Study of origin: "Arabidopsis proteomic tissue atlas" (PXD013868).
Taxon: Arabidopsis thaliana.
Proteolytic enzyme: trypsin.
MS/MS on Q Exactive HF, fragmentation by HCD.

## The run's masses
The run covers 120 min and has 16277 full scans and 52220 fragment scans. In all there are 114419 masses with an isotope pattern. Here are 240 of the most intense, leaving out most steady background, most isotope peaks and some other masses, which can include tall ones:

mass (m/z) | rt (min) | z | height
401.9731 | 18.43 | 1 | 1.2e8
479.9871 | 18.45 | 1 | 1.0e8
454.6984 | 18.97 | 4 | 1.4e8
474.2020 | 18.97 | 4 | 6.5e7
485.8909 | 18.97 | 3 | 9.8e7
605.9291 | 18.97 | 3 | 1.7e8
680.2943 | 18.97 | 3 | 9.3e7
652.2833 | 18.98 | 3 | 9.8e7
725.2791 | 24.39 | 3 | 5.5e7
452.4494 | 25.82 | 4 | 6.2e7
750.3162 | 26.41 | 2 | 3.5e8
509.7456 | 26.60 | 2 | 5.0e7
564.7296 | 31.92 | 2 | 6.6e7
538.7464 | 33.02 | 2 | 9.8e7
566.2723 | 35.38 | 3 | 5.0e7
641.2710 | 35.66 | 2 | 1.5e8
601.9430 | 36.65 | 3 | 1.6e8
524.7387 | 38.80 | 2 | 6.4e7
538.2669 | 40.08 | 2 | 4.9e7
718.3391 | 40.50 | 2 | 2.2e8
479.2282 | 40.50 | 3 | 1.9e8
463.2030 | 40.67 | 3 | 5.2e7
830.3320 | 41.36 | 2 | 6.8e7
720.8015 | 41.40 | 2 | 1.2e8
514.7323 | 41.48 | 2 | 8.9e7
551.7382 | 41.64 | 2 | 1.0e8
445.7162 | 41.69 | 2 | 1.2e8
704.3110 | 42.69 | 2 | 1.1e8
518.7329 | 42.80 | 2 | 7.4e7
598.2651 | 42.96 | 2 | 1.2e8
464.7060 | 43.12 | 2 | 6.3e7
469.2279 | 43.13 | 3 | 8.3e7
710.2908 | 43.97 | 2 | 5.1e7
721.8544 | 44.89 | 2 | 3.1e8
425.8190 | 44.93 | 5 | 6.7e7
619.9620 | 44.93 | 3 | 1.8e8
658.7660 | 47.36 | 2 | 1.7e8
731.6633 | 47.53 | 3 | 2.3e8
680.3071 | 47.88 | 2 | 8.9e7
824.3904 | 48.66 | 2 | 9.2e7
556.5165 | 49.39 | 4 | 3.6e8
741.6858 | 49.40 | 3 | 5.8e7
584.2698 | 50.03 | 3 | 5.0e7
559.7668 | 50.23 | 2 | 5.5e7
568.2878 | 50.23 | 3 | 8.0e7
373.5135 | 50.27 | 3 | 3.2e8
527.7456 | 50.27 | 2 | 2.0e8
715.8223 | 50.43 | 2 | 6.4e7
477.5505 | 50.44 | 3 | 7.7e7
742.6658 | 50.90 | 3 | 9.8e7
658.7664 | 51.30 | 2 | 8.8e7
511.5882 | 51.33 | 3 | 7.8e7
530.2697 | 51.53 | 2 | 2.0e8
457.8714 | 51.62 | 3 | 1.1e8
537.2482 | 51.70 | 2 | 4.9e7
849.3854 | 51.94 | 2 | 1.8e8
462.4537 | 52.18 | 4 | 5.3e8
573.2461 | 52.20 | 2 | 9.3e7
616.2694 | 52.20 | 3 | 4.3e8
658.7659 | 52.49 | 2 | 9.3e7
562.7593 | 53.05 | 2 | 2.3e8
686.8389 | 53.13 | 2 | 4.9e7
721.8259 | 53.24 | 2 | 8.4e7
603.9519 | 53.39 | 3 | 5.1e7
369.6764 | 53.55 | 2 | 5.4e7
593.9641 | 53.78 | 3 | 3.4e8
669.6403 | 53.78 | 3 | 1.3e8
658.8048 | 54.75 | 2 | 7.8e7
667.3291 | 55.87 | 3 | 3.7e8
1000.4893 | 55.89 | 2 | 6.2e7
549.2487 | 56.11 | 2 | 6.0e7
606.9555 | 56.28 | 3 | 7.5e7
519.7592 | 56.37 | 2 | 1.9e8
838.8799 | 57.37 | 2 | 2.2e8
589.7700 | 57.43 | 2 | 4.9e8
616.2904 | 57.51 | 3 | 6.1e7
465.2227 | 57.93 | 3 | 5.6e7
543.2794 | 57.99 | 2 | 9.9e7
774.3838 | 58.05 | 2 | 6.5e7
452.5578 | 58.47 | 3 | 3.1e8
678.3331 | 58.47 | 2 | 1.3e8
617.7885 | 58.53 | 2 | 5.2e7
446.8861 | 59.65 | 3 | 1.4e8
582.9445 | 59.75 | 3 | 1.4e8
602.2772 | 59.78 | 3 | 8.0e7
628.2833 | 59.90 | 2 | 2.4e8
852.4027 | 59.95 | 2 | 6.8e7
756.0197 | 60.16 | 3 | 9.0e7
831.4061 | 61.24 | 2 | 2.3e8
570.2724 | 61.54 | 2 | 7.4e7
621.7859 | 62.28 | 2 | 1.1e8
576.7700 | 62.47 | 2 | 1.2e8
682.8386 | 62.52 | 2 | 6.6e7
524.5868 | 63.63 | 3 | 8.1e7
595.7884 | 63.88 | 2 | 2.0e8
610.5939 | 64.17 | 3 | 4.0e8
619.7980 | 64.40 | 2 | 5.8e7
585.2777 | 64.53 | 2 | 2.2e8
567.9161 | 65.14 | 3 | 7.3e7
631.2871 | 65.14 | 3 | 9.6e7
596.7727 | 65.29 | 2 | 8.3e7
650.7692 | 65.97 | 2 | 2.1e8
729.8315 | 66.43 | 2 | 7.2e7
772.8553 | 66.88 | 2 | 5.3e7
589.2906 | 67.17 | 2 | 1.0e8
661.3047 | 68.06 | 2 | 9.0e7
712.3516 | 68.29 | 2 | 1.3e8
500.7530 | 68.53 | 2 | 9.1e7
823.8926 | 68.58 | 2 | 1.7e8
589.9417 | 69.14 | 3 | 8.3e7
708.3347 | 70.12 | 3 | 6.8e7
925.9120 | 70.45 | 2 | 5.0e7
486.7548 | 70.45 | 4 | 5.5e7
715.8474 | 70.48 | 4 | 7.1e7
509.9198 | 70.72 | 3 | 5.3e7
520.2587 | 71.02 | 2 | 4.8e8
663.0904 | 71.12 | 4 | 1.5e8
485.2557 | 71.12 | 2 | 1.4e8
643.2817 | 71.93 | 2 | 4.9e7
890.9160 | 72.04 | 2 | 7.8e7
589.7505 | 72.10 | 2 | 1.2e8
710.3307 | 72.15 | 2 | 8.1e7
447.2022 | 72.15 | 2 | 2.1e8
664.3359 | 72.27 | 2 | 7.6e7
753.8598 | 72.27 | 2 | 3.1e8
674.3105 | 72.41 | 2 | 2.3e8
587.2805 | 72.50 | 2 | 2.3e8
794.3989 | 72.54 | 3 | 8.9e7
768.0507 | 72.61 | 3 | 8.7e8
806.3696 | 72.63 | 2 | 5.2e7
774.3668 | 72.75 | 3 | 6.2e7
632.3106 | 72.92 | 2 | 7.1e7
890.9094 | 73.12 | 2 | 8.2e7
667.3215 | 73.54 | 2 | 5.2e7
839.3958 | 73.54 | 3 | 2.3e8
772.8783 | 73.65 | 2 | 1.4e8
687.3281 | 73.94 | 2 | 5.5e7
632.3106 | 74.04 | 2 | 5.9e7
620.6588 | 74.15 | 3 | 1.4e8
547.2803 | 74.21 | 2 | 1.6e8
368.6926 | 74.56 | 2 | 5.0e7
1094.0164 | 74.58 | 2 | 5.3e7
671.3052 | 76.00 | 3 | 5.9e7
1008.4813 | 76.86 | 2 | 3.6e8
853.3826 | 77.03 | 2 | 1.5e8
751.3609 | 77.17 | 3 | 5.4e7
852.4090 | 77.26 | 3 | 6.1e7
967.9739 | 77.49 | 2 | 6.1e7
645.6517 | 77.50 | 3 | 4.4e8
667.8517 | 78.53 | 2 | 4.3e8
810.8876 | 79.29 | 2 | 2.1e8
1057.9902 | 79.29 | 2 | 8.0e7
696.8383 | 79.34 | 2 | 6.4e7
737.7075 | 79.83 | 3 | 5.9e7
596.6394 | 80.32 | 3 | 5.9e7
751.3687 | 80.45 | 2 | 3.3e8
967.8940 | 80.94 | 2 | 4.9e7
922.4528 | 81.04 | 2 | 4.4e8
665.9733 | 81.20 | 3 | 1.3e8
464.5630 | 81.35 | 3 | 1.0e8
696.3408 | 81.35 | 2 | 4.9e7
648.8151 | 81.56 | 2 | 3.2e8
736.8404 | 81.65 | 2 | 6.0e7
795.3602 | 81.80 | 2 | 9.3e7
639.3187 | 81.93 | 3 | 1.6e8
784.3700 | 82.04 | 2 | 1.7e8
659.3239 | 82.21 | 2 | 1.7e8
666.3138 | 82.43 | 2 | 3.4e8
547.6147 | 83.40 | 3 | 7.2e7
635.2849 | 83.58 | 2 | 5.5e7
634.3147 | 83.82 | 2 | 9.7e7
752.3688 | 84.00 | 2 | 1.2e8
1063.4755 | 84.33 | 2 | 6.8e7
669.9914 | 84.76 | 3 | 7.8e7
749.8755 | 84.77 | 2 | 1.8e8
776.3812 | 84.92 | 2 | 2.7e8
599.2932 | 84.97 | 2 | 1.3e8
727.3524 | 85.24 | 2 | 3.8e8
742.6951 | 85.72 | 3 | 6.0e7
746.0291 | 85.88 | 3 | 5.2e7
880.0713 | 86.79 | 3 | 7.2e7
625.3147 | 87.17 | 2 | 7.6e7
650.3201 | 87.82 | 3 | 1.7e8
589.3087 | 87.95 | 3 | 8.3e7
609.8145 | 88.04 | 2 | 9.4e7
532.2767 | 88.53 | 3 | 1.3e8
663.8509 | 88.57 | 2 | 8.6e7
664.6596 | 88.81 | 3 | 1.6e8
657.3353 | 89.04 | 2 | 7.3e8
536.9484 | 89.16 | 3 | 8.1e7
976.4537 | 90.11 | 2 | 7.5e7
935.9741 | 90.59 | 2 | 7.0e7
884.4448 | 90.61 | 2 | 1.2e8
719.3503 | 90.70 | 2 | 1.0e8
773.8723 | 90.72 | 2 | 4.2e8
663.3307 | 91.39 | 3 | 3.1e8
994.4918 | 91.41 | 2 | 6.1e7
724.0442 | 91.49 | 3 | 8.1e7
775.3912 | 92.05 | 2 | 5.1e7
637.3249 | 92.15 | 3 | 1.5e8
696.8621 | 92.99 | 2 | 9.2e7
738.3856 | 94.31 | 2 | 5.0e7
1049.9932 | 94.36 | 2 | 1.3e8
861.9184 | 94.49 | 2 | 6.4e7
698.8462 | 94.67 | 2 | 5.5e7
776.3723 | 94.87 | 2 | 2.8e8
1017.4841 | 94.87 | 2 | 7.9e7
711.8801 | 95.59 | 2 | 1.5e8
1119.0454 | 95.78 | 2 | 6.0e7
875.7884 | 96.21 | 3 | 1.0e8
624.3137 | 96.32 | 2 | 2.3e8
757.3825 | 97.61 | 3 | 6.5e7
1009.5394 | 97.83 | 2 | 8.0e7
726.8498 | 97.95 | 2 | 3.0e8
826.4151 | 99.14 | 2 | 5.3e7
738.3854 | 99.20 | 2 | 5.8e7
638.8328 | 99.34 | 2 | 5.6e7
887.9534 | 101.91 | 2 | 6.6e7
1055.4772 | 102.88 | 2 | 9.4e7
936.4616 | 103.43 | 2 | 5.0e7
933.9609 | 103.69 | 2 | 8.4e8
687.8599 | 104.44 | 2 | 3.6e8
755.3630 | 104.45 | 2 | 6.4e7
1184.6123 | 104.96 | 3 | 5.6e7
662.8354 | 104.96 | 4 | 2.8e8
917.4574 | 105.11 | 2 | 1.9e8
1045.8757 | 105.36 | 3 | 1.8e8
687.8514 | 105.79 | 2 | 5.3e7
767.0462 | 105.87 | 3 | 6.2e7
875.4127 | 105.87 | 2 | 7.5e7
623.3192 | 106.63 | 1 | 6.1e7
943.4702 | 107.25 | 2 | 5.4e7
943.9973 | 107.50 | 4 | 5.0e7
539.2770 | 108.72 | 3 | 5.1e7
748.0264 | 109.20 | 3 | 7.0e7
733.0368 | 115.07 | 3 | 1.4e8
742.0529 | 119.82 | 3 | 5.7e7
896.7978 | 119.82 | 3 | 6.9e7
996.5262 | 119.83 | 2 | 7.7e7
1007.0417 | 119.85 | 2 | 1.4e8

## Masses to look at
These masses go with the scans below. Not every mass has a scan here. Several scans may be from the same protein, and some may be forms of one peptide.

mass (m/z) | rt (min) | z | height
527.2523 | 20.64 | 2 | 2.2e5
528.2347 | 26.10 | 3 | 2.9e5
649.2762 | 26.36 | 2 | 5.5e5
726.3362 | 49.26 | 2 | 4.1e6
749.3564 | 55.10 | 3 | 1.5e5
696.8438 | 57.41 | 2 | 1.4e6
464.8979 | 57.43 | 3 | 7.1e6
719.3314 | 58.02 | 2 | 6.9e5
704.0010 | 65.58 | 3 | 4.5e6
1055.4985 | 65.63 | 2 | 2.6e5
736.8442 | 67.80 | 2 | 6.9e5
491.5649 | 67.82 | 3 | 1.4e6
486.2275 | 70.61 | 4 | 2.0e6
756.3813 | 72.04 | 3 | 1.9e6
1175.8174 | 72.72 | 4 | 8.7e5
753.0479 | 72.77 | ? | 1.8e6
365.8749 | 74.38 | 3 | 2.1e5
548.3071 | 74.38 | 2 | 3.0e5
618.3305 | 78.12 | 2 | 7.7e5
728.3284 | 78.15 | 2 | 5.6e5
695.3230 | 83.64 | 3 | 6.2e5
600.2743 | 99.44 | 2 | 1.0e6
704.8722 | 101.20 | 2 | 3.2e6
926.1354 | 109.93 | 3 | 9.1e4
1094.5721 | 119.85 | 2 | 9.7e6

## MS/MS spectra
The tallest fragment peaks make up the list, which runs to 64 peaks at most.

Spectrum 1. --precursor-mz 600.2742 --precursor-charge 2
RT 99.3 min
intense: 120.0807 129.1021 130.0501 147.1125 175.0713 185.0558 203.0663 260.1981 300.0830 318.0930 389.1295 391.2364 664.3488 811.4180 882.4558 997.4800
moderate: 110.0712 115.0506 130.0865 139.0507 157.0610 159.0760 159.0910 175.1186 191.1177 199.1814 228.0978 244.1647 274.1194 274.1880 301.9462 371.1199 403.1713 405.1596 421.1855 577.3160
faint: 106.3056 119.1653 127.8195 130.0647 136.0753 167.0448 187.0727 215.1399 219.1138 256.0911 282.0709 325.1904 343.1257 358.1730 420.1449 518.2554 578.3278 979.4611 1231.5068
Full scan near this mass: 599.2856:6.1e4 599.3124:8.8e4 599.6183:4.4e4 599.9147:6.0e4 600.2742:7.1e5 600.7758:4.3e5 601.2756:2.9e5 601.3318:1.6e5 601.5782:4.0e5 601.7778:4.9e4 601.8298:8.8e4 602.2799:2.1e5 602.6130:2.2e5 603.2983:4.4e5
Suggested sequence: DSDAFSWMLK 99%
Source protein: Elongator complex protein 1 (ELP1, Q9FNA4)
Assigned peaks: [(120.0807, "imm(F)"), (129.1021, "y1-H2O"), (130.0865, "y1-NH3"), (147.1125, "y1"), (159.0760, "int DA-CO"), (159.0910, "imm(W)"), (175.0713, "a2"), (185.0558, "b2-H2O"), (187.0727, "int DA"), (191.1177, "int AF-CO"), (203.0663, "b2"), (219.1138, "int AF"), (260.1981, "y2"), (274.1194, "int SW"), (300.0830, "b3-H2O"), (318.0930, "b3"), (371.1199, "b4-H2O"), (389.1295, "b4"), (391.2364, "y3"), (405.1596, "int SWM"), (421.1855, "int FSW"), (577.3160, "y4"), (664.3488, "y5"), (811.4180, "y6"), (882.4558, "y7"), (979.4611, "y8-H2O"), (997.4800, "y8")]

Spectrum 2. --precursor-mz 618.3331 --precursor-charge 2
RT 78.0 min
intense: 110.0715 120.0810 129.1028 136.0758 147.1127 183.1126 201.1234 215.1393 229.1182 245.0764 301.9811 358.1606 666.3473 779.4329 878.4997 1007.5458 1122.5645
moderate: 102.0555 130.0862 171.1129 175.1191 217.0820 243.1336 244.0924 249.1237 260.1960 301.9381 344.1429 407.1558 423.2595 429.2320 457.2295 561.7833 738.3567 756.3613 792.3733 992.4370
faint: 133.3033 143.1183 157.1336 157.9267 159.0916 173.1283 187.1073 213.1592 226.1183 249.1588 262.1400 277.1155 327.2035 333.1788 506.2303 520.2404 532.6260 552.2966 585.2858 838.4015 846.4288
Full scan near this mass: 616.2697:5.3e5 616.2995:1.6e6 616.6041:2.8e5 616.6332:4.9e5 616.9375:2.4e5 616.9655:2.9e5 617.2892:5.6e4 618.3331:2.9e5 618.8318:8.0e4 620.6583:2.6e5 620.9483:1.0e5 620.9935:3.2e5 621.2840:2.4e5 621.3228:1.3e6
Suggested sequence: IDEVINEYLK 90%
Source protein: T1N6.22 protein (T1N6.22, Q9LQ75)
Assigned peaks: [(102.0555, "imm(E)"), (129.1028, "y1-H2O"), (130.0862, "y1-NH3"), (136.0758, "imm(Y)"), (147.1127, "y1"), (201.1234, "a2"), (213.1592, "int VI"), (217.0820, "int DE-CO"), (229.1182, "b2"), (244.0924, "int NE"), (245.0764, "int DE"), (260.1960, "y2"), (327.2035, "int VIN"), (344.1429, "int DEV"), (358.1606, "b3"), (407.1558, "int NEY"), (423.2595, "y3"), (429.2320, "a4"), (457.2295, "b4"), (520.2404, "int INEY"), (552.2966, "y4"), (561.7833, "y9(2+)"), (666.3473, "y5"), (779.4329, "y6"), (878.4997, "y7"), (1007.5458, "y8"), (1122.5645, "y9")]

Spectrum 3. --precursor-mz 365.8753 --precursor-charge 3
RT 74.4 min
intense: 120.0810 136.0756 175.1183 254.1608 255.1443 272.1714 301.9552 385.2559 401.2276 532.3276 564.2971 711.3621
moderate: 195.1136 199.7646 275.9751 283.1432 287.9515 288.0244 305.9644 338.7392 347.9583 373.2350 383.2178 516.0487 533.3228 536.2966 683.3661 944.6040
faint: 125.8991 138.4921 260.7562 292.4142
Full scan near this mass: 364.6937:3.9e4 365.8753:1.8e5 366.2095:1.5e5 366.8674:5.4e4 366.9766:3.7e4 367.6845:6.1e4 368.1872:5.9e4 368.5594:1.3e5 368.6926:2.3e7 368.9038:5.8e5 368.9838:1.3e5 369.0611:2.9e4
Suggested sequence: RPFYFLPR 99%
Source protein: F9H16.4 protein (F9H16.4, Q9SYP0)
Assigned peaks: [(120.0810, "imm(F)"), (136.0756, "imm(Y)"), (175.1183, "y1"), (254.1608, "b2"), (255.1443, "y2-NH3"), (272.1714, "y2"), (373.2350, "a3"), (383.2178, "b3-H2O"), (385.2559, "y3"), (401.2276, "b3"), (532.3276, "y4"), (536.2966, "a4"), (564.2971, "b4"), (683.3661, "a5"), (711.3621, "b5")]

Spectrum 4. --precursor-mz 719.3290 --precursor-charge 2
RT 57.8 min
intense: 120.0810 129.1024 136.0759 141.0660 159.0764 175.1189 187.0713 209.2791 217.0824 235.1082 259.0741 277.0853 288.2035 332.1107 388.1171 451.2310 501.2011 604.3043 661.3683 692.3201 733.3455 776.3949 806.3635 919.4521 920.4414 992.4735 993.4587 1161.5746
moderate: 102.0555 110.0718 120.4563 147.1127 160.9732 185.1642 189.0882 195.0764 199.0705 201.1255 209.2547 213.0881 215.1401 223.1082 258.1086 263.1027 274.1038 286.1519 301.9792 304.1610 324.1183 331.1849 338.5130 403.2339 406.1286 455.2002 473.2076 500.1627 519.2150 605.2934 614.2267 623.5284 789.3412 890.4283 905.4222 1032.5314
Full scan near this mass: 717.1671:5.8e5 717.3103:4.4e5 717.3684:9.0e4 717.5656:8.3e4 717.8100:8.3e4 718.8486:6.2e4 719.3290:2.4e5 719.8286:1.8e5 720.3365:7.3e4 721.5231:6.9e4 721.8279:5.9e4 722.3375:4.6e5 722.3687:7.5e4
Suggested sequence: EM[Oxidation]ELLNSSDDIR 99%
Source protein: Elongator complex protein 1 (ELP1, Q9FNA4)
Assigned peaks: [(102.0555, "a1"), (175.1189, "y1"), (213.0881, "b2-CH4SO"), (259.0741, "b2-H2O"), (277.0853, "b2"), (288.2035, "y2"), (388.1171, "b3-H2O"), (403.2339, "y3"), (406.1286, "b3"), (501.2011, "b4-H2O"), (519.2150, "b4"), (605.2934, "y5"), (692.3201, "y6"), (789.3412, "y7-NH3"), (806.3635, "y7"), (919.4521, "y8"), (1032.5314, "y9"), (1161.5746, "y10")]

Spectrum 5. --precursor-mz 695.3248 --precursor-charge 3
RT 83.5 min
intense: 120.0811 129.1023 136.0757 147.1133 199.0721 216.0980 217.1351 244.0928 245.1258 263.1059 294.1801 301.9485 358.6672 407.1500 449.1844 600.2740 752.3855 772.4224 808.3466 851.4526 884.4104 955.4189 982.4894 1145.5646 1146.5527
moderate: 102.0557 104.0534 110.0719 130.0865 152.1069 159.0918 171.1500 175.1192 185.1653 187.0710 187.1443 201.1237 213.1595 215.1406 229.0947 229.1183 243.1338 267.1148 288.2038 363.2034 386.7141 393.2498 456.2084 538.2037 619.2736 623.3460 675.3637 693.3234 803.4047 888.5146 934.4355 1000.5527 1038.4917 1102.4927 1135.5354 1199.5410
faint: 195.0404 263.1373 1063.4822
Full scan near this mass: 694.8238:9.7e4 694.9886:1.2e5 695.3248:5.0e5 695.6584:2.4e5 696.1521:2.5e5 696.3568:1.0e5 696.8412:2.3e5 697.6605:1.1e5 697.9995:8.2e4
Suggested sequence: DYKDPPPAPFFDM[Oxidation]EELR selected as M+1 99%
Source protein: Probable aquaporin PIP2-4 (PIP2-4, Q9FF53)
Assigned peaks: [(102.0557, "imm(E)"), (104.0534, "imm(M)"), (120.0811, "imm(F)"), (136.0757, "imm(Y)"), (175.1192, "y1"), (288.2038, "y2"), (358.6672, "b6(2+)"), (363.2034, "int PPPA"), (600.2740, "y9(2+)"), (619.2736, "b5"), (693.3234, "y5"), (808.3466, "y6"), (884.4104, "b8"), (955.4189, "y7"), (1038.4917, "y8-CH4SO"), (1102.4927, "y8"), (1135.5354, "y9-CH4SO"), (1199.5410, "y9")]

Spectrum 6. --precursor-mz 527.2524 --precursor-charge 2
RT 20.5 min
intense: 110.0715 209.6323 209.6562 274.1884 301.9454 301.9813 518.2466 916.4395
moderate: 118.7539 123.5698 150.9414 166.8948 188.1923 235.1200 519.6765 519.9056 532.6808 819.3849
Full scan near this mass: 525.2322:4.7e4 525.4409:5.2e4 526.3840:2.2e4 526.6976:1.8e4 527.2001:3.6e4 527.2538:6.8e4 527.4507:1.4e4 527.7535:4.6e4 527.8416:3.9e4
Suggested sequence: HPVDSDEVR 99%
Source protein: F9H16.4 protein (F9H16.4, Q9SYP0)
Assigned peaks: [(110.0715, "imm(H)"), (235.1200, "b2"), (274.1884, "y2"), (819.3849, "y7"), (916.4395, "y8")]

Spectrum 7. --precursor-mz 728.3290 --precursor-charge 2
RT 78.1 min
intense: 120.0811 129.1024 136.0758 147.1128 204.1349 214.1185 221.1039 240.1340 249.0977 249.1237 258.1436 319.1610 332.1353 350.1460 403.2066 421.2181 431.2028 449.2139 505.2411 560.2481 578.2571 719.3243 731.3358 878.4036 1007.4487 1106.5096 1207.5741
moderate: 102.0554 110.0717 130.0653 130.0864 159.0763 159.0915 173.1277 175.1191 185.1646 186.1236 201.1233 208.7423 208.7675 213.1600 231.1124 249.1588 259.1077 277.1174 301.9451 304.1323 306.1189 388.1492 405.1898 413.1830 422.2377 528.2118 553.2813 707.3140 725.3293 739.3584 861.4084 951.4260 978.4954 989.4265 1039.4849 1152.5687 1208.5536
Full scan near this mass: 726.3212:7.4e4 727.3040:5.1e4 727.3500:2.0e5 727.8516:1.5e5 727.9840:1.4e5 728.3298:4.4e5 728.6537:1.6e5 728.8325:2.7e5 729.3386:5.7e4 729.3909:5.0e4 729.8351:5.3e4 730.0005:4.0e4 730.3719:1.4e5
Suggested sequence: [Gln->pyro-Glu]-QHTVEFPEWDGK 99%
Source protein: tRNA-uridine aminocarboxypropyltransferase (AT9943_LOCUS22198, A0A7G2FGA9)
Assigned peaks: [(102.0554, "imm(E)"), (110.0717, "imm(H)"), (120.0811, "imm(F)"), (129.1024, "y1-H2O"), (130.0864, "y1-NH3"), (147.1128, "y1"), (159.0915, "imm(W)"), (173.1277, "int TV-CO"), (186.1236, "y2-H2O"), (201.1233, "int TV"), (204.1349, "y2"), (221.1039, "a2"), (249.0977, "b2"), (249.1237, "int EF-CO"), (259.1077, "int EF-H2O"), (277.1174, "int EF"), (319.1610, "y3"), (332.1353, "b3-H2O"), (350.1460, "b3"), (413.1830, "int PEW"), (421.2181, "a4"), (431.2028, "b4-H2O"), (449.2139, "b4"), (505.2411, "y4"), (528.2118, "int PEWD"), (560.2481, "b5-H2O"), (578.2571, "b5"), (707.3140, "b6-H2O"), (719.3243, "precursor-H2O(2+)"), (725.3293, "b6"), (731.3358, "y6"), (878.4036, "y7"), (951.4260, "b8"), (1007.4487, "y8"), (1106.5096, "y9"), (1207.5741, "y10")]

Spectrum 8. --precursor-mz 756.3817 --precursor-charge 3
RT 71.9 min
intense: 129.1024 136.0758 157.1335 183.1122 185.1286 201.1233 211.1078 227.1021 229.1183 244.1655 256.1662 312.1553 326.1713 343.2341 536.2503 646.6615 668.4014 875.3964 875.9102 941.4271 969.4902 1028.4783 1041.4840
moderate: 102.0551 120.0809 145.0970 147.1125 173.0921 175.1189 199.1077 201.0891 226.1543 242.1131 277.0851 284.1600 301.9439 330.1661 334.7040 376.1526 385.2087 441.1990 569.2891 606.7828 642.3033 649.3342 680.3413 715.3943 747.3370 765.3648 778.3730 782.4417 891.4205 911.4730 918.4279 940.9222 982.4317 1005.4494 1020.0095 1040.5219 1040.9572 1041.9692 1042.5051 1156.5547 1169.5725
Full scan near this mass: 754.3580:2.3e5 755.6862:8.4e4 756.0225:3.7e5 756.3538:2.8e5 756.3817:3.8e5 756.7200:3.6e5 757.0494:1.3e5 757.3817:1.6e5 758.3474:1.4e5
Suggested sequence: EVTPEVDKTVEEENPLDVPK 99%
Source protein: At2g44720/F16B22.21 (At2g44710, Q8RWQ1)
Assigned peaks: [(102.0551, "a1"), (129.1024, "y1-H2O"), (147.1125, "y1"), (199.1077, "int TP"), (201.1233, "a2"), (211.1078, "b2-H2O"), (226.1543, "y2-H2O"), (227.1021, "int PE"), (229.1183, "b2"), (244.1655, "y2"), (312.1553, "b3-H2O"), (326.1713, "int PEV"), (330.1661, "b3"), (334.7040, "y6(2+)"), (343.2341, "y3"), (441.1990, "int PEVD"), (569.2891, "int PEVDK"), (646.6615, "y17(3+)"), (668.4014, "y6"), (680.3413, "y18(3+)"), (782.4417, "y7"), (911.4730, "y8"), (969.4902, "y17(2+)"), (1020.0095, "y18(2+)"), (1040.5219, "y9"), (1169.5725, "y10")]

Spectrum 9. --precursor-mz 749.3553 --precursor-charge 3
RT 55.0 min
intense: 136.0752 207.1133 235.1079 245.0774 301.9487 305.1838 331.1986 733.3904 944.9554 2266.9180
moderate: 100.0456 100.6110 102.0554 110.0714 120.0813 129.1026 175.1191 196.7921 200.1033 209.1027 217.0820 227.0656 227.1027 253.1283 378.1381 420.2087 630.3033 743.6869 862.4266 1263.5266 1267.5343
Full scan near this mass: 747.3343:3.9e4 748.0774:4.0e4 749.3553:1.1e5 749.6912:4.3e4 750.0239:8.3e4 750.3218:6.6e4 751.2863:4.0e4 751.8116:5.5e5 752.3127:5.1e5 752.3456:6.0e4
Suggested sequence: EDIPPKEVSEMEESDVKER 90%
Source protein: F9H16.4 protein (F9H16.4, Q9SYP0)
Assigned peaks: [(102.0554, "a1"), (175.1191, "y1"), (217.0820, "a2"), (227.0656, "b2-H2O"), (245.0774, "b2"), (630.3033, "y16(3+)"), (733.3904, "y6"), (743.6869, "precursor-NH3(3+)"), (862.4266, "y7"), (944.9554, "y16(2+)")]

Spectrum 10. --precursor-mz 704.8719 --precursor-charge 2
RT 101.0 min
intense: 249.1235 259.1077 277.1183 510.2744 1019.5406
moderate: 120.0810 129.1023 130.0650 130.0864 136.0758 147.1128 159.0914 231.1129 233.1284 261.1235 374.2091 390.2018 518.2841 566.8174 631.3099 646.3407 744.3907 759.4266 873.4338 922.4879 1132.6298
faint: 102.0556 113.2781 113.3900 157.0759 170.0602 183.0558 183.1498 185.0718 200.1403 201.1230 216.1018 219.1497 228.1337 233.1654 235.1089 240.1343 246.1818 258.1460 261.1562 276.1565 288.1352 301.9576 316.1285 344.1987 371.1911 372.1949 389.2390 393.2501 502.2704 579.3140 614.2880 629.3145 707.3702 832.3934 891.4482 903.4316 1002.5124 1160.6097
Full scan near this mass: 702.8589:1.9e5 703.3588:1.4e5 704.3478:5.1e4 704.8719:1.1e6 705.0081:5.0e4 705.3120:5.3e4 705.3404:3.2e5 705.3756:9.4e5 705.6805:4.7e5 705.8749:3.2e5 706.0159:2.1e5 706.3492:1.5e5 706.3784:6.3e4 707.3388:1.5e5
Suggested sequence: EFLPYLQELEK 99%
Source protein: Elongator complex protein 1 (ELP1, Q9FNA4)
Assigned peaks: [(102.0556, "a1"), (120.0810, "imm(F)"), (129.1023, "y1-H2O"), (130.0864, "y1-NH3"), (136.0758, "imm(Y)"), (147.1128, "y1"), (233.1284, "int PY-CO"), (249.1235, "a2"), (258.1460, "y2-H2O"), (259.1077, "b2-H2O"), (261.1235, "int PY"), (276.1565, "y2"), (277.1183, "b2"), (371.1911, "int LQE"), (372.1949, "b3-H2O"), (374.2091, "int LPY"), (389.2390, "y3"), (390.2018, "b3"), (510.2744, "y8(2+)"), (518.2841, "y4"), (566.8174, "y9(2+)"), (629.3145, "y5-NH3"), (631.3099, "int PYLQE"), (646.3407, "y5"), (744.3907, "int PYLQEL"), (759.4266, "y6"), (922.4879, "y7"), (1019.5406, "y8"), (1132.6298, "y9")]

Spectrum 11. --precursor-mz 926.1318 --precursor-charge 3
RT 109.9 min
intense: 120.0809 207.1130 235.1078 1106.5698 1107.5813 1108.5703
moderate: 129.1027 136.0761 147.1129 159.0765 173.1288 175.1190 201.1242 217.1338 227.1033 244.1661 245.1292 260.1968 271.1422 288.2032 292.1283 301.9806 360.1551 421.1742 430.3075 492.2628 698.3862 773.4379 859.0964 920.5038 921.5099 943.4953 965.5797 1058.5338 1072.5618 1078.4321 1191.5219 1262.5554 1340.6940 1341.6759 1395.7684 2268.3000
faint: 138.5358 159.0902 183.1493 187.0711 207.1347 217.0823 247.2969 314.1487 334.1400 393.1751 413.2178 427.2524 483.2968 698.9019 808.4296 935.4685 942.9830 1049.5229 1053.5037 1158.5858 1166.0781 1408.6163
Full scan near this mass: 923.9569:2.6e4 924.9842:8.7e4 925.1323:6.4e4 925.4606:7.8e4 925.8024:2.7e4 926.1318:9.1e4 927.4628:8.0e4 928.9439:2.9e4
Suggested sequence: no confident match

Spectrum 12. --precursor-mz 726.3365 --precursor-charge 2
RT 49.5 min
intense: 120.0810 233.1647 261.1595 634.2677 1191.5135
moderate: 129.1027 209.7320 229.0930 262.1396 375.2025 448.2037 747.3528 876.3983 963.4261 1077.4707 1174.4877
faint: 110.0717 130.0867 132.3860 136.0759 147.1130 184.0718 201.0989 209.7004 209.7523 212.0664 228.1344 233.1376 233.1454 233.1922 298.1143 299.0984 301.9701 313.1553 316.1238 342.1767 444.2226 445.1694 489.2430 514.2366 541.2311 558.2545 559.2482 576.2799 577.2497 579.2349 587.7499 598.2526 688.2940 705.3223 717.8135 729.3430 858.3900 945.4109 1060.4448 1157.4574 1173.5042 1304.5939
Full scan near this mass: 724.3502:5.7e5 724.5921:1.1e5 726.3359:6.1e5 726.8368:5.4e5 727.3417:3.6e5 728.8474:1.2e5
Suggested sequence: FINNSELGEGEDK 99%
Source protein: At2g44720/F16B22.21 (At2g44710, Q8RWQ1)
Assigned peaks: [(120.0810, "imm(F)"), (129.1027, "y1-H2O"), (130.0867, "y1-NH3"), (147.1130, "y1"), (201.0989, "int NN-CO"), (228.1344, "int IN"), (229.0930, "int NN"), (233.1647, "a2"), (261.1595, "b2"), (262.1396, "y2"), (298.1143, "int NNS-H2O"), (316.1238, "int NNS"), (342.1767, "int INN"), (375.2025, "b3"), (445.1694, "int NNSE"), (448.2037, "y4"), (489.2430, "b4"), (559.2482, "b5-NH3"), (576.2799, "b5"), (577.2497, "y5"), (587.7499, "y11-NH3(2+)"), (634.2677, "y6"), (688.2940, "b6-NH3"), (705.3223, "b6"), (729.3430, "y7-H2O"), (747.3528, "y7"), (876.3983, "y8"), (945.4109, "y9-H2O"), (963.4261, "y9"), (1060.4448, "y10-NH3"), (1077.4707, "y10"), (1173.5042, "b11-NH3"), (1174.4877, "y11-NH3"), (1191.5135, "y11"), (1304.5939, "y12")]

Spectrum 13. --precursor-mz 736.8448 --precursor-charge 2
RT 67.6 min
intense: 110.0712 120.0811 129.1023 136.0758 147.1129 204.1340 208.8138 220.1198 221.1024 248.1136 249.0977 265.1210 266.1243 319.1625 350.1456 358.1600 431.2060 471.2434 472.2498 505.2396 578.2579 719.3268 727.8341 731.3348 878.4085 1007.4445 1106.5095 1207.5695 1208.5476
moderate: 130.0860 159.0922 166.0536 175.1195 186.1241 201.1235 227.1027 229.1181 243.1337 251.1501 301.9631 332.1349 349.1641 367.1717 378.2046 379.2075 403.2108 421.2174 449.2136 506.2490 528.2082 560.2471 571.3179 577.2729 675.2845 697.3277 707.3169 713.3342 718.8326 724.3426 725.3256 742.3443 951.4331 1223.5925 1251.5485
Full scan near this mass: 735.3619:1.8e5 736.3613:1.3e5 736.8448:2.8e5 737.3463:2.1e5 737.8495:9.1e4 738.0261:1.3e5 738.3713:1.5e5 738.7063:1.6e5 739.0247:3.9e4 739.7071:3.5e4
Compared with scan 7, the neutral mass is about 17.03 Da heavier. Shared peaks include scan 7's y2, y3, y4, y6, y7, y8, y9 and y10. Moved by the same mass: that scan's b2 to 266.1243, b3 to 367.1717, b6 to 742.3443.
Suggested sequence: QHTVEFPEWDGK 99%
Source protein: tRNA-uridine aminocarboxypropyltransferase (AT9943_LOCUS22198, A0A7G2FGA9)
Assigned peaks: [(110.0712, "imm(H)"), (120.0811, "imm(F)"), (129.1023, "y1-H2O"), (130.0860, "y1-NH3"), (147.1129, "y1"), (159.0922, "imm(W)"), (186.1241, "y2-H2O"), (201.1235, "int TV"), (204.1340, "y2"), (227.1027, "int PE"), (229.1181, "int VE"), (248.1136, "b2-H2O"), (249.0977, "b2-NH3"), (266.1243, "b2"), (319.1625, "y3"), (349.1641, "b3-H2O"), (350.1456, "b3-NH3"), (367.1717, "b3"), (449.2136, "b4-NH3"), (505.2396, "y4"), (528.2082, "int PEWD"), (560.2471, "int FPEW"), (577.2729, "b5-H2O"), (578.2579, "b5-NH3"), (724.3426, "b6-H2O"), (725.3256, "b6-NH3"), (727.8341, "precursor-H2O(2+)"), (731.3348, "y6"), (742.3443, "b6"), (878.4085, "y7"), (1007.4445, "y8"), (1106.5095, "y9"), (1207.5695, "y10"), (1251.5485, "b10-H2O")]

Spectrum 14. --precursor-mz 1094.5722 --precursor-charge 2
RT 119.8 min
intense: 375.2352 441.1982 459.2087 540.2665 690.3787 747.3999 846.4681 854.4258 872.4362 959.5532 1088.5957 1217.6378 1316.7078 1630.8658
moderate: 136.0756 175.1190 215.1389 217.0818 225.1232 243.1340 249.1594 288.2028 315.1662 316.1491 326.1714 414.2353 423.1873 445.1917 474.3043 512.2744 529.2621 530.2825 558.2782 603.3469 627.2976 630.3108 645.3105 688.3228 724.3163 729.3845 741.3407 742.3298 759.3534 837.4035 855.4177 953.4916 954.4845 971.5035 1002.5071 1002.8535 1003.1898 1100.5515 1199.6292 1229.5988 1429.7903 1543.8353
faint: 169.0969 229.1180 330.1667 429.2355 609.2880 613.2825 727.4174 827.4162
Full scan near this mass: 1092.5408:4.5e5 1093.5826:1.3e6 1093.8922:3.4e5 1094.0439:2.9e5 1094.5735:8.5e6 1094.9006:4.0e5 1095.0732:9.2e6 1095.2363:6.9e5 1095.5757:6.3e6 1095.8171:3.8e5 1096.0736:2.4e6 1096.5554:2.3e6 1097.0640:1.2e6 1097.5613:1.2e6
Suggested sequence: ELTDVSNLVEEIVGSEVSIR 99%
Source protein: Aspartate--tRNA ligase 1, cytoplasmic (At4g26870, Q8H104)
Assigned peaks: [(175.1190, "y1"), (215.1389, "a2"), (217.0818, "int TD"), (225.1232, "b2-H2O"), (229.1180, "int VE"), (243.1340, "b2"), (288.2028, "y2"), (315.1662, "int SNL"), (316.1491, "int TDV"), (326.1714, "b3-H2O"), (330.1667, "int LTD"), (375.2352, "y3"), (414.2353, "int VSNL"), (429.2355, "int LTDV"), (441.1982, "b4-H2O"), (459.2087, "b4"), (474.3043, "y4"), (530.2825, "a5"), (540.2665, "b5-H2O"), (558.2782, "b5"), (603.3469, "y5"), (627.2976, "b6-H2O"), (645.3105, "b6"), (690.3787, "y6"), (729.3845, "y7-H2O"), (741.3407, "b7-H2O"), (742.3298, "b7-NH3"), (747.3999, "y7"), (759.3534, "b7"), (846.4681, "y8"), (854.4258, "b8-H2O"), (855.4177, "b8-NH3"), (872.4362, "b8"), (953.4916, "b9-H2O"), (954.4845, "b9-NH3"), (959.5532, "y9"), (971.5035, "b9"), (1088.5957, "y10"), (1100.5515, "b10"), (1199.6292, "y11-H2O"), (1217.6378, "y11"), (1229.5988, "b11"), (1316.7078, "y12"), (1429.7903, "y13"), (1543.8353, "y14"), (1630.8658, "y15")]

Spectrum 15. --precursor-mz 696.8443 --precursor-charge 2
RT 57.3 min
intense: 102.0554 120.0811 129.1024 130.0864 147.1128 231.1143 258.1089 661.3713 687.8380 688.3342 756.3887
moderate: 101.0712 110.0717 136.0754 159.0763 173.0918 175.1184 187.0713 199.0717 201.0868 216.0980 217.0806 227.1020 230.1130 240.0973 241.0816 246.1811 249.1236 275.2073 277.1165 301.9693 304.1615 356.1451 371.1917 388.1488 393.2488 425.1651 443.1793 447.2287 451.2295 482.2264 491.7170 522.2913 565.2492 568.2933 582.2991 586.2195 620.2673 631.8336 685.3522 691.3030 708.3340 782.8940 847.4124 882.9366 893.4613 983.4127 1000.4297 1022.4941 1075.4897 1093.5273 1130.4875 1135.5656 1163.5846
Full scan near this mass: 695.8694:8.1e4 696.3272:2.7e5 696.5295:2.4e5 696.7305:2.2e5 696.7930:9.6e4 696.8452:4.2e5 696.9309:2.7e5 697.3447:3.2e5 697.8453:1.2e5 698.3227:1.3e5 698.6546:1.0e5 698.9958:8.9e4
Suggested sequence: QEIEHAYEFVK 99%
Source protein: Guanine nucleotide-binding protein alpha-1 subunit (GPA1, P18064)
Assigned peaks: [(101.0712, "a1"), (102.0554, "imm(E)"), (110.0717, "imm(H)"), (120.0811, "imm(F)"), (129.1024, "y1-H2O"), (130.0864, "y1-NH3"), (136.0754, "imm(Y)"), (147.1128, "y1"), (230.1130, "a2"), (240.0973, "b2-H2O"), (241.0816, "b2-NH3"), (246.1811, "y2"), (249.1236, "int EF-CO"), (258.1089, "b2"), (277.1165, "int EF"), (371.1917, "b3"), (393.2488, "y3"), (447.2287, "y7(2+)"), (451.2295, "int IEHA"), (482.2264, "b4-H2O"), (491.7170, "b8-H2O(2+)"), (522.2913, "y4"), (565.2492, "b9-H2O(2+)"), (568.2933, "y9(2+)"), (620.2673, "b5-NH3"), (685.3522, "y5"), (687.8380, "precursor-H2O(2+)"), (688.3342, "precursor-NH3(2+)"), (691.3030, "b6-NH3"), (708.3340, "b6"), (756.3887, "y6"), (893.4613, "y7"), (983.4127, "b8-NH3"), (1000.4297, "b8"), (1022.4941, "y8"), (1130.4875, "b9-NH3"), (1135.5656, "y9")]

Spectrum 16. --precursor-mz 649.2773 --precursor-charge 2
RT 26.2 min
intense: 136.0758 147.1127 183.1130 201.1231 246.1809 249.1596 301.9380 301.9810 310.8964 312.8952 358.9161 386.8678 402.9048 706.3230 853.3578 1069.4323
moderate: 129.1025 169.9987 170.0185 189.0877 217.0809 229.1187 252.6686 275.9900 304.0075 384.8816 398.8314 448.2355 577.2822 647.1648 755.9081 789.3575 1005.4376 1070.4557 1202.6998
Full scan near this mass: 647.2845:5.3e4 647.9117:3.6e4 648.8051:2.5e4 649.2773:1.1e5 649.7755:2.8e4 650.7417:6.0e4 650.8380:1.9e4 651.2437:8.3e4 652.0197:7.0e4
Suggested sequence: EVSEM[Oxidation]EESDVK 99%
Source protein: F9H16.4 protein (F9H16.4, Q9SYP0)
Assigned peaks: [(129.1025, "y1-H2O"), (147.1127, "y1"), (201.1231, "a2"), (229.1187, "b2"), (246.1809, "y2"), (448.2355, "y4"), (577.2822, "y5"), (706.3230, "y6"), (789.3575, "y7-CH4SO"), (853.3578, "y7"), (1005.4376, "y9-CH4SO"), (1069.4323, "y9")]

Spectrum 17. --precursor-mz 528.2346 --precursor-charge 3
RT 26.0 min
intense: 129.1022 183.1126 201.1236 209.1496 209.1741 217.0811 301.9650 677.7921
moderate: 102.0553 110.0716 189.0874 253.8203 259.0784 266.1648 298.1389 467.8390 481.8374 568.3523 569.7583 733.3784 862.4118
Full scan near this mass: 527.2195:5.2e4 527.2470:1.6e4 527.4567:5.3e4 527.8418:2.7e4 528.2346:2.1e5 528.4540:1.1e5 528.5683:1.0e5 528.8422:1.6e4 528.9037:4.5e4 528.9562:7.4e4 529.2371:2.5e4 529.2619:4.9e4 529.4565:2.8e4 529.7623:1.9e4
Suggested sequence: EVSEM[Oxidation]EESDVKER 90%
Source protein: F9H16.4 protein (F9H16.4, Q9SYP0)
Assigned peaks: [(102.0553, "a1"), (201.1236, "a2"), (266.1648, "y4(2+)"), (298.1389, "b3-H2O"), (569.7583, "y9(2+)"), (677.7921, "y11(2+)"), (733.3784, "y6"), (862.4118, "y7")]

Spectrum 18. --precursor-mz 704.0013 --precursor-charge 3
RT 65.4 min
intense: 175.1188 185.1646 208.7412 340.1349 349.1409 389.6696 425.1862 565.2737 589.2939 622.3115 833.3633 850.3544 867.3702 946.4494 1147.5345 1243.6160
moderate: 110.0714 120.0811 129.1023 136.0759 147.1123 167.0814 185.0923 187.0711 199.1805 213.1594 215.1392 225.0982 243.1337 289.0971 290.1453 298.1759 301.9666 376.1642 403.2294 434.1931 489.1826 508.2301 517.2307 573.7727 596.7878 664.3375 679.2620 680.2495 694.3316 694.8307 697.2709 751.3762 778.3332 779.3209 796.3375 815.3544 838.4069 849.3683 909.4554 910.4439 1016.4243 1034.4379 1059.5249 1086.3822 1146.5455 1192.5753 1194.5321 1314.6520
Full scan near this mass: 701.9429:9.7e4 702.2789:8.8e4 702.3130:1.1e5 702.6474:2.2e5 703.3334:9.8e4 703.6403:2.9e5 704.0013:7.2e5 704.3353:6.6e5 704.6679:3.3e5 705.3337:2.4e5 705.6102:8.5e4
Suggested sequence: QC[Carbamidomethyl]AEAHVAPSIIEDGEIDR 99%
Source protein: F9H16.4 protein (F9H16.4, Q9SYP0)
Assigned peaks: [(110.0714, "imm(H)"), (167.0814, "int PS-H2O"), (175.1188, "y1"), (185.0923, "int PS"), (187.0711, "int GE"), (215.1392, "int IE-CO"), (243.1337, "int IE"), (289.0971, "b2"), (290.1453, "y2"), (298.1759, "int PSI"), (340.1349, "b6-H2O(2+)"), (349.1409, "b6(2+)"), (389.6696, "b7-H2O(2+)"), (403.2294, "y3"), (425.1862, "b8-H2O(2+)"), (434.1931, "b8(2+)"), (517.2307, "b10-H2O(2+)"), (565.2737, "y10-NH3(2+)"), (573.7727, "b11-H2O(2+)"), (589.2939, "y5"), (622.3115, "y11(2+)"), (679.2620, "b6-H2O"), (680.2495, "b6-NH3"), (694.8307, "b13-H2O(2+)"), (697.2709, "b6"), (778.3332, "b7-H2O"), (779.3209, "b7-NH3"), (796.3375, "b7"), (815.3544, "y7-H2O"), (833.3633, "y7"), (849.3683, "b8-H2O"), (850.3544, "b8-NH3"), (867.3702, "b8"), (946.4494, "y8"), (1034.4379, "b10-NH3"), (1059.5249, "y9"), (1243.6160, "y11"), (1314.6520, "y12")]

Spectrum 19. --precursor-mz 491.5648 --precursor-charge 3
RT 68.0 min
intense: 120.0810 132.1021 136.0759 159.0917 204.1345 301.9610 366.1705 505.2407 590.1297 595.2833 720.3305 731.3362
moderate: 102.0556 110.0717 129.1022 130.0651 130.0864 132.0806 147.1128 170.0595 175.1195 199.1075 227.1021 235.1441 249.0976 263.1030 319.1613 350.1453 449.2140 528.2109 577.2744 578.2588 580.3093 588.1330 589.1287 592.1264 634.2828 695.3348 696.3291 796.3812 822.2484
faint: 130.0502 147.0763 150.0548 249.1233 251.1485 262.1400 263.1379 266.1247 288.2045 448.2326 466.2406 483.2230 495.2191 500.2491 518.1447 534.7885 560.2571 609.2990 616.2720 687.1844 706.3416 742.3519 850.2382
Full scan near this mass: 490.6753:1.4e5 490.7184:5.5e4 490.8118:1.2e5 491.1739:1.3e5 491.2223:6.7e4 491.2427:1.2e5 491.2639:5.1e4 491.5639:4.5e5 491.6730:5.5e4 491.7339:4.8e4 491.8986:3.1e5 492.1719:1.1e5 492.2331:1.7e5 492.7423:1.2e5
The same neutral mass as scan 13, in a different charge state and at about the same time. Recurring here: that scan's b2, b6, y1, y2, y3, y4 and y6.
Suggested sequence: QHTVEFPEWDGK 99%
Source protein: tRNA-uridine aminocarboxypropyltransferase (AT9943_LOCUS22198, A0A7G2FGA9)
Assigned peaks: [(102.0556, "imm(E)"), (110.0717, "imm(H)"), (120.0810, "imm(F)"), (129.1022, "y1-H2O"), (130.0864, "y1-NH3"), (147.1128, "y1"), (159.0917, "imm(W)"), (199.1075, "int PE-CO"), (204.1345, "y2"), (227.1021, "int PE"), (249.0976, "b2-NH3"), (266.1247, "b2"), (319.1613, "y3"), (350.1453, "b3-NH3"), (366.1705, "y6(2+)"), (448.2326, "b4-H2O"), (449.2140, "b4-NH3"), (466.2406, "b4"), (495.2191, "y8-H2O(2+)"), (505.2407, "y4"), (528.2109, "int PEWD"), (577.2744, "b5-H2O"), (578.2588, "b5-NH3"), (595.2833, "b5"), (616.2720, "y5-H2O"), (634.2828, "y5"), (731.3362, "y6"), (742.3519, "b6")]

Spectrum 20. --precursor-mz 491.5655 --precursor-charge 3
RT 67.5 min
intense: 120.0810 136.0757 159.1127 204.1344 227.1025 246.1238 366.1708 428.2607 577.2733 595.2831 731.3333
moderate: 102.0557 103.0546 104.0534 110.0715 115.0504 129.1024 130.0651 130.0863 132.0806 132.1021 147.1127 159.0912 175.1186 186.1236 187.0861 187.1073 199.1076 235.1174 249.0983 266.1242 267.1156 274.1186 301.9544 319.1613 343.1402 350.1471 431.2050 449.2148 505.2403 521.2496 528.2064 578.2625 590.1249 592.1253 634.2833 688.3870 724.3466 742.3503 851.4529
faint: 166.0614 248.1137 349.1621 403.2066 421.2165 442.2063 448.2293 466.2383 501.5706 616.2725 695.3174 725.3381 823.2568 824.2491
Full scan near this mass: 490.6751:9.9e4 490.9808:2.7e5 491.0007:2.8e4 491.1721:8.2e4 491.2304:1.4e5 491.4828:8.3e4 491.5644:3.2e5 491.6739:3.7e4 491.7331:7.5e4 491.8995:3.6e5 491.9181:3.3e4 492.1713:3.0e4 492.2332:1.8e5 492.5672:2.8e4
Same neutral mass as scan 13, in a different charge state and at about the same time. Shared peaks include scan 13's b2, b6, y1, y2, y3, y4 and y6.
Suggested sequence: QHTVEFPEWDGK 99%
Source protein: tRNA-uridine aminocarboxypropyltransferase (AT9943_LOCUS22198, A0A7G2FGA9)
Assigned peaks: [(102.0557, "imm(E)"), (110.0715, "imm(H)"), (120.0810, "imm(F)"), (129.1024, "y1-H2O"), (130.0863, "y1-NH3"), (147.1127, "y1"), (159.0912, "imm(W)"), (186.1236, "y2-H2O"), (187.1073, "y2-NH3"), (199.1076, "int PE-CO"), (204.1344, "y2"), (227.1025, "int PE"), (248.1137, "b2-H2O"), (249.0983, "b2-NH3"), (266.1242, "b2"), (319.1613, "y3"), (349.1621, "b3-H2O"), (350.1471, "b3-NH3"), (366.1708, "y6(2+)"), (448.2293, "b4-H2O"), (449.2148, "b4-NH3"), (466.2383, "b4"), (505.2403, "y4"), (528.2064, "int PEWD"), (577.2733, "b5-H2O"), (595.2831, "b5"), (616.2725, "y5-H2O"), (634.2833, "y5"), (724.3466, "b6-H2O"), (731.3333, "y6"), (742.3503, "b6")]

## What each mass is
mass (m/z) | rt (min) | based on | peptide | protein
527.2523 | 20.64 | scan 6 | HPVDSDEVR | F9H16.4
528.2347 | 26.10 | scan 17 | EVSEM[Oxidation]EESDVKER | F9H16.4
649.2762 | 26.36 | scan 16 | EVSEM[Oxidation]EESDVK | F9H16.4
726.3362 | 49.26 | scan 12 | FINNSELGEGEDK | At2g44720/F16B22.21 (Q8RWQ1)
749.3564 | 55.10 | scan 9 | EDIPPKEVSEMEESDVKER | F9H16.4
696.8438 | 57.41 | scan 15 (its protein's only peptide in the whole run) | QEIEHAYEFVK | GPA1 (rests on one peptide)
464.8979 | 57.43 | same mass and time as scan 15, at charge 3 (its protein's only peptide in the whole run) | QEIEHAYEFVK | GPA1 (rests on one peptide)
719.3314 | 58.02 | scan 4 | EM[Oxidation]ELLNSSDDIR | ELP1
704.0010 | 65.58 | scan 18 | QC[Carbamidomethyl]AEAHVAPSIIEDGEIDR | F9H16.4
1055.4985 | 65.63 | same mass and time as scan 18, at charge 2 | QC[Carbamidomethyl]AEAHVAPSIIEDGEIDR | F9H16.4
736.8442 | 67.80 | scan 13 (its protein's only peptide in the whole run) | QHTVEFPEWDGK | tRNA-uridine aminocarboxypropyltransferase (A0A7G2FGA9) (rests on one peptide)
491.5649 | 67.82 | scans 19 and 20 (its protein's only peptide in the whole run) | QHTVEFPEWDGK | tRNA-uridine aminocarboxypropyltransferase (A0A7G2FGA9) (rests on one peptide)
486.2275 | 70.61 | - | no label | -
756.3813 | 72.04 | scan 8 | EVTPEVDKTVEEENPLDVPK | At2g44720/F16B22.21 (Q8RWQ1)
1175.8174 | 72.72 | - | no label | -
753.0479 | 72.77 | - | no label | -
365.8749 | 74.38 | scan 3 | RPFYFLPR | F9H16.4
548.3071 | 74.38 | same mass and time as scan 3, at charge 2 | RPFYFLPR | F9H16.4
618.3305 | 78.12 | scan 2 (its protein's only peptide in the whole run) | IDEVINEYLK | T1N6.22 (rests on one peptide)
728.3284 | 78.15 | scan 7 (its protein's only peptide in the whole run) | [Gln->pyro-Glu]-QHTVEFPEWDGK | tRNA-uridine aminocarboxypropyltransferase (A0A7G2FGA9) (rests on one peptide)
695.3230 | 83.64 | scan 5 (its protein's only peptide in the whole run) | DYKDPPPAPFFDM[Oxidation]EELR selected as M+1 | PIP2-4 (rests on one peptide)
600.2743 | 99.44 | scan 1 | DSDAFSWMLK | ELP1
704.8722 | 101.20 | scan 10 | EFLPYLQELEK | ELP1
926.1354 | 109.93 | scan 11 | no label | -
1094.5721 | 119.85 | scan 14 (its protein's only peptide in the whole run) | ELTDVSNLVEEIVGSEVSIR | At4g26870 (rests on one peptide)

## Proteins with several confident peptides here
- Scans 1, 4 and 10: 3 peptides of Elongator complex protein 1 (ELP1, Q9FNA4). These scans cover residues 855-866, 915-925 and 1305-1314 of its 1319 residues.
- Scans 3, 6, 9, 16, 17 and 18: 6 peptides of F9H16.4 protein (F9H16.4, Q9SYP0). These scans cover residues 238-246, 638-656, 676-694 and 814-821 of its 1498 residues.
- Scans 8 and 12: 2 peptides of At2g44720/F16B22.21 (At2g44710, Q8RWQ1). These scans cover residues 53-72 and 451-463 of its 809 residues.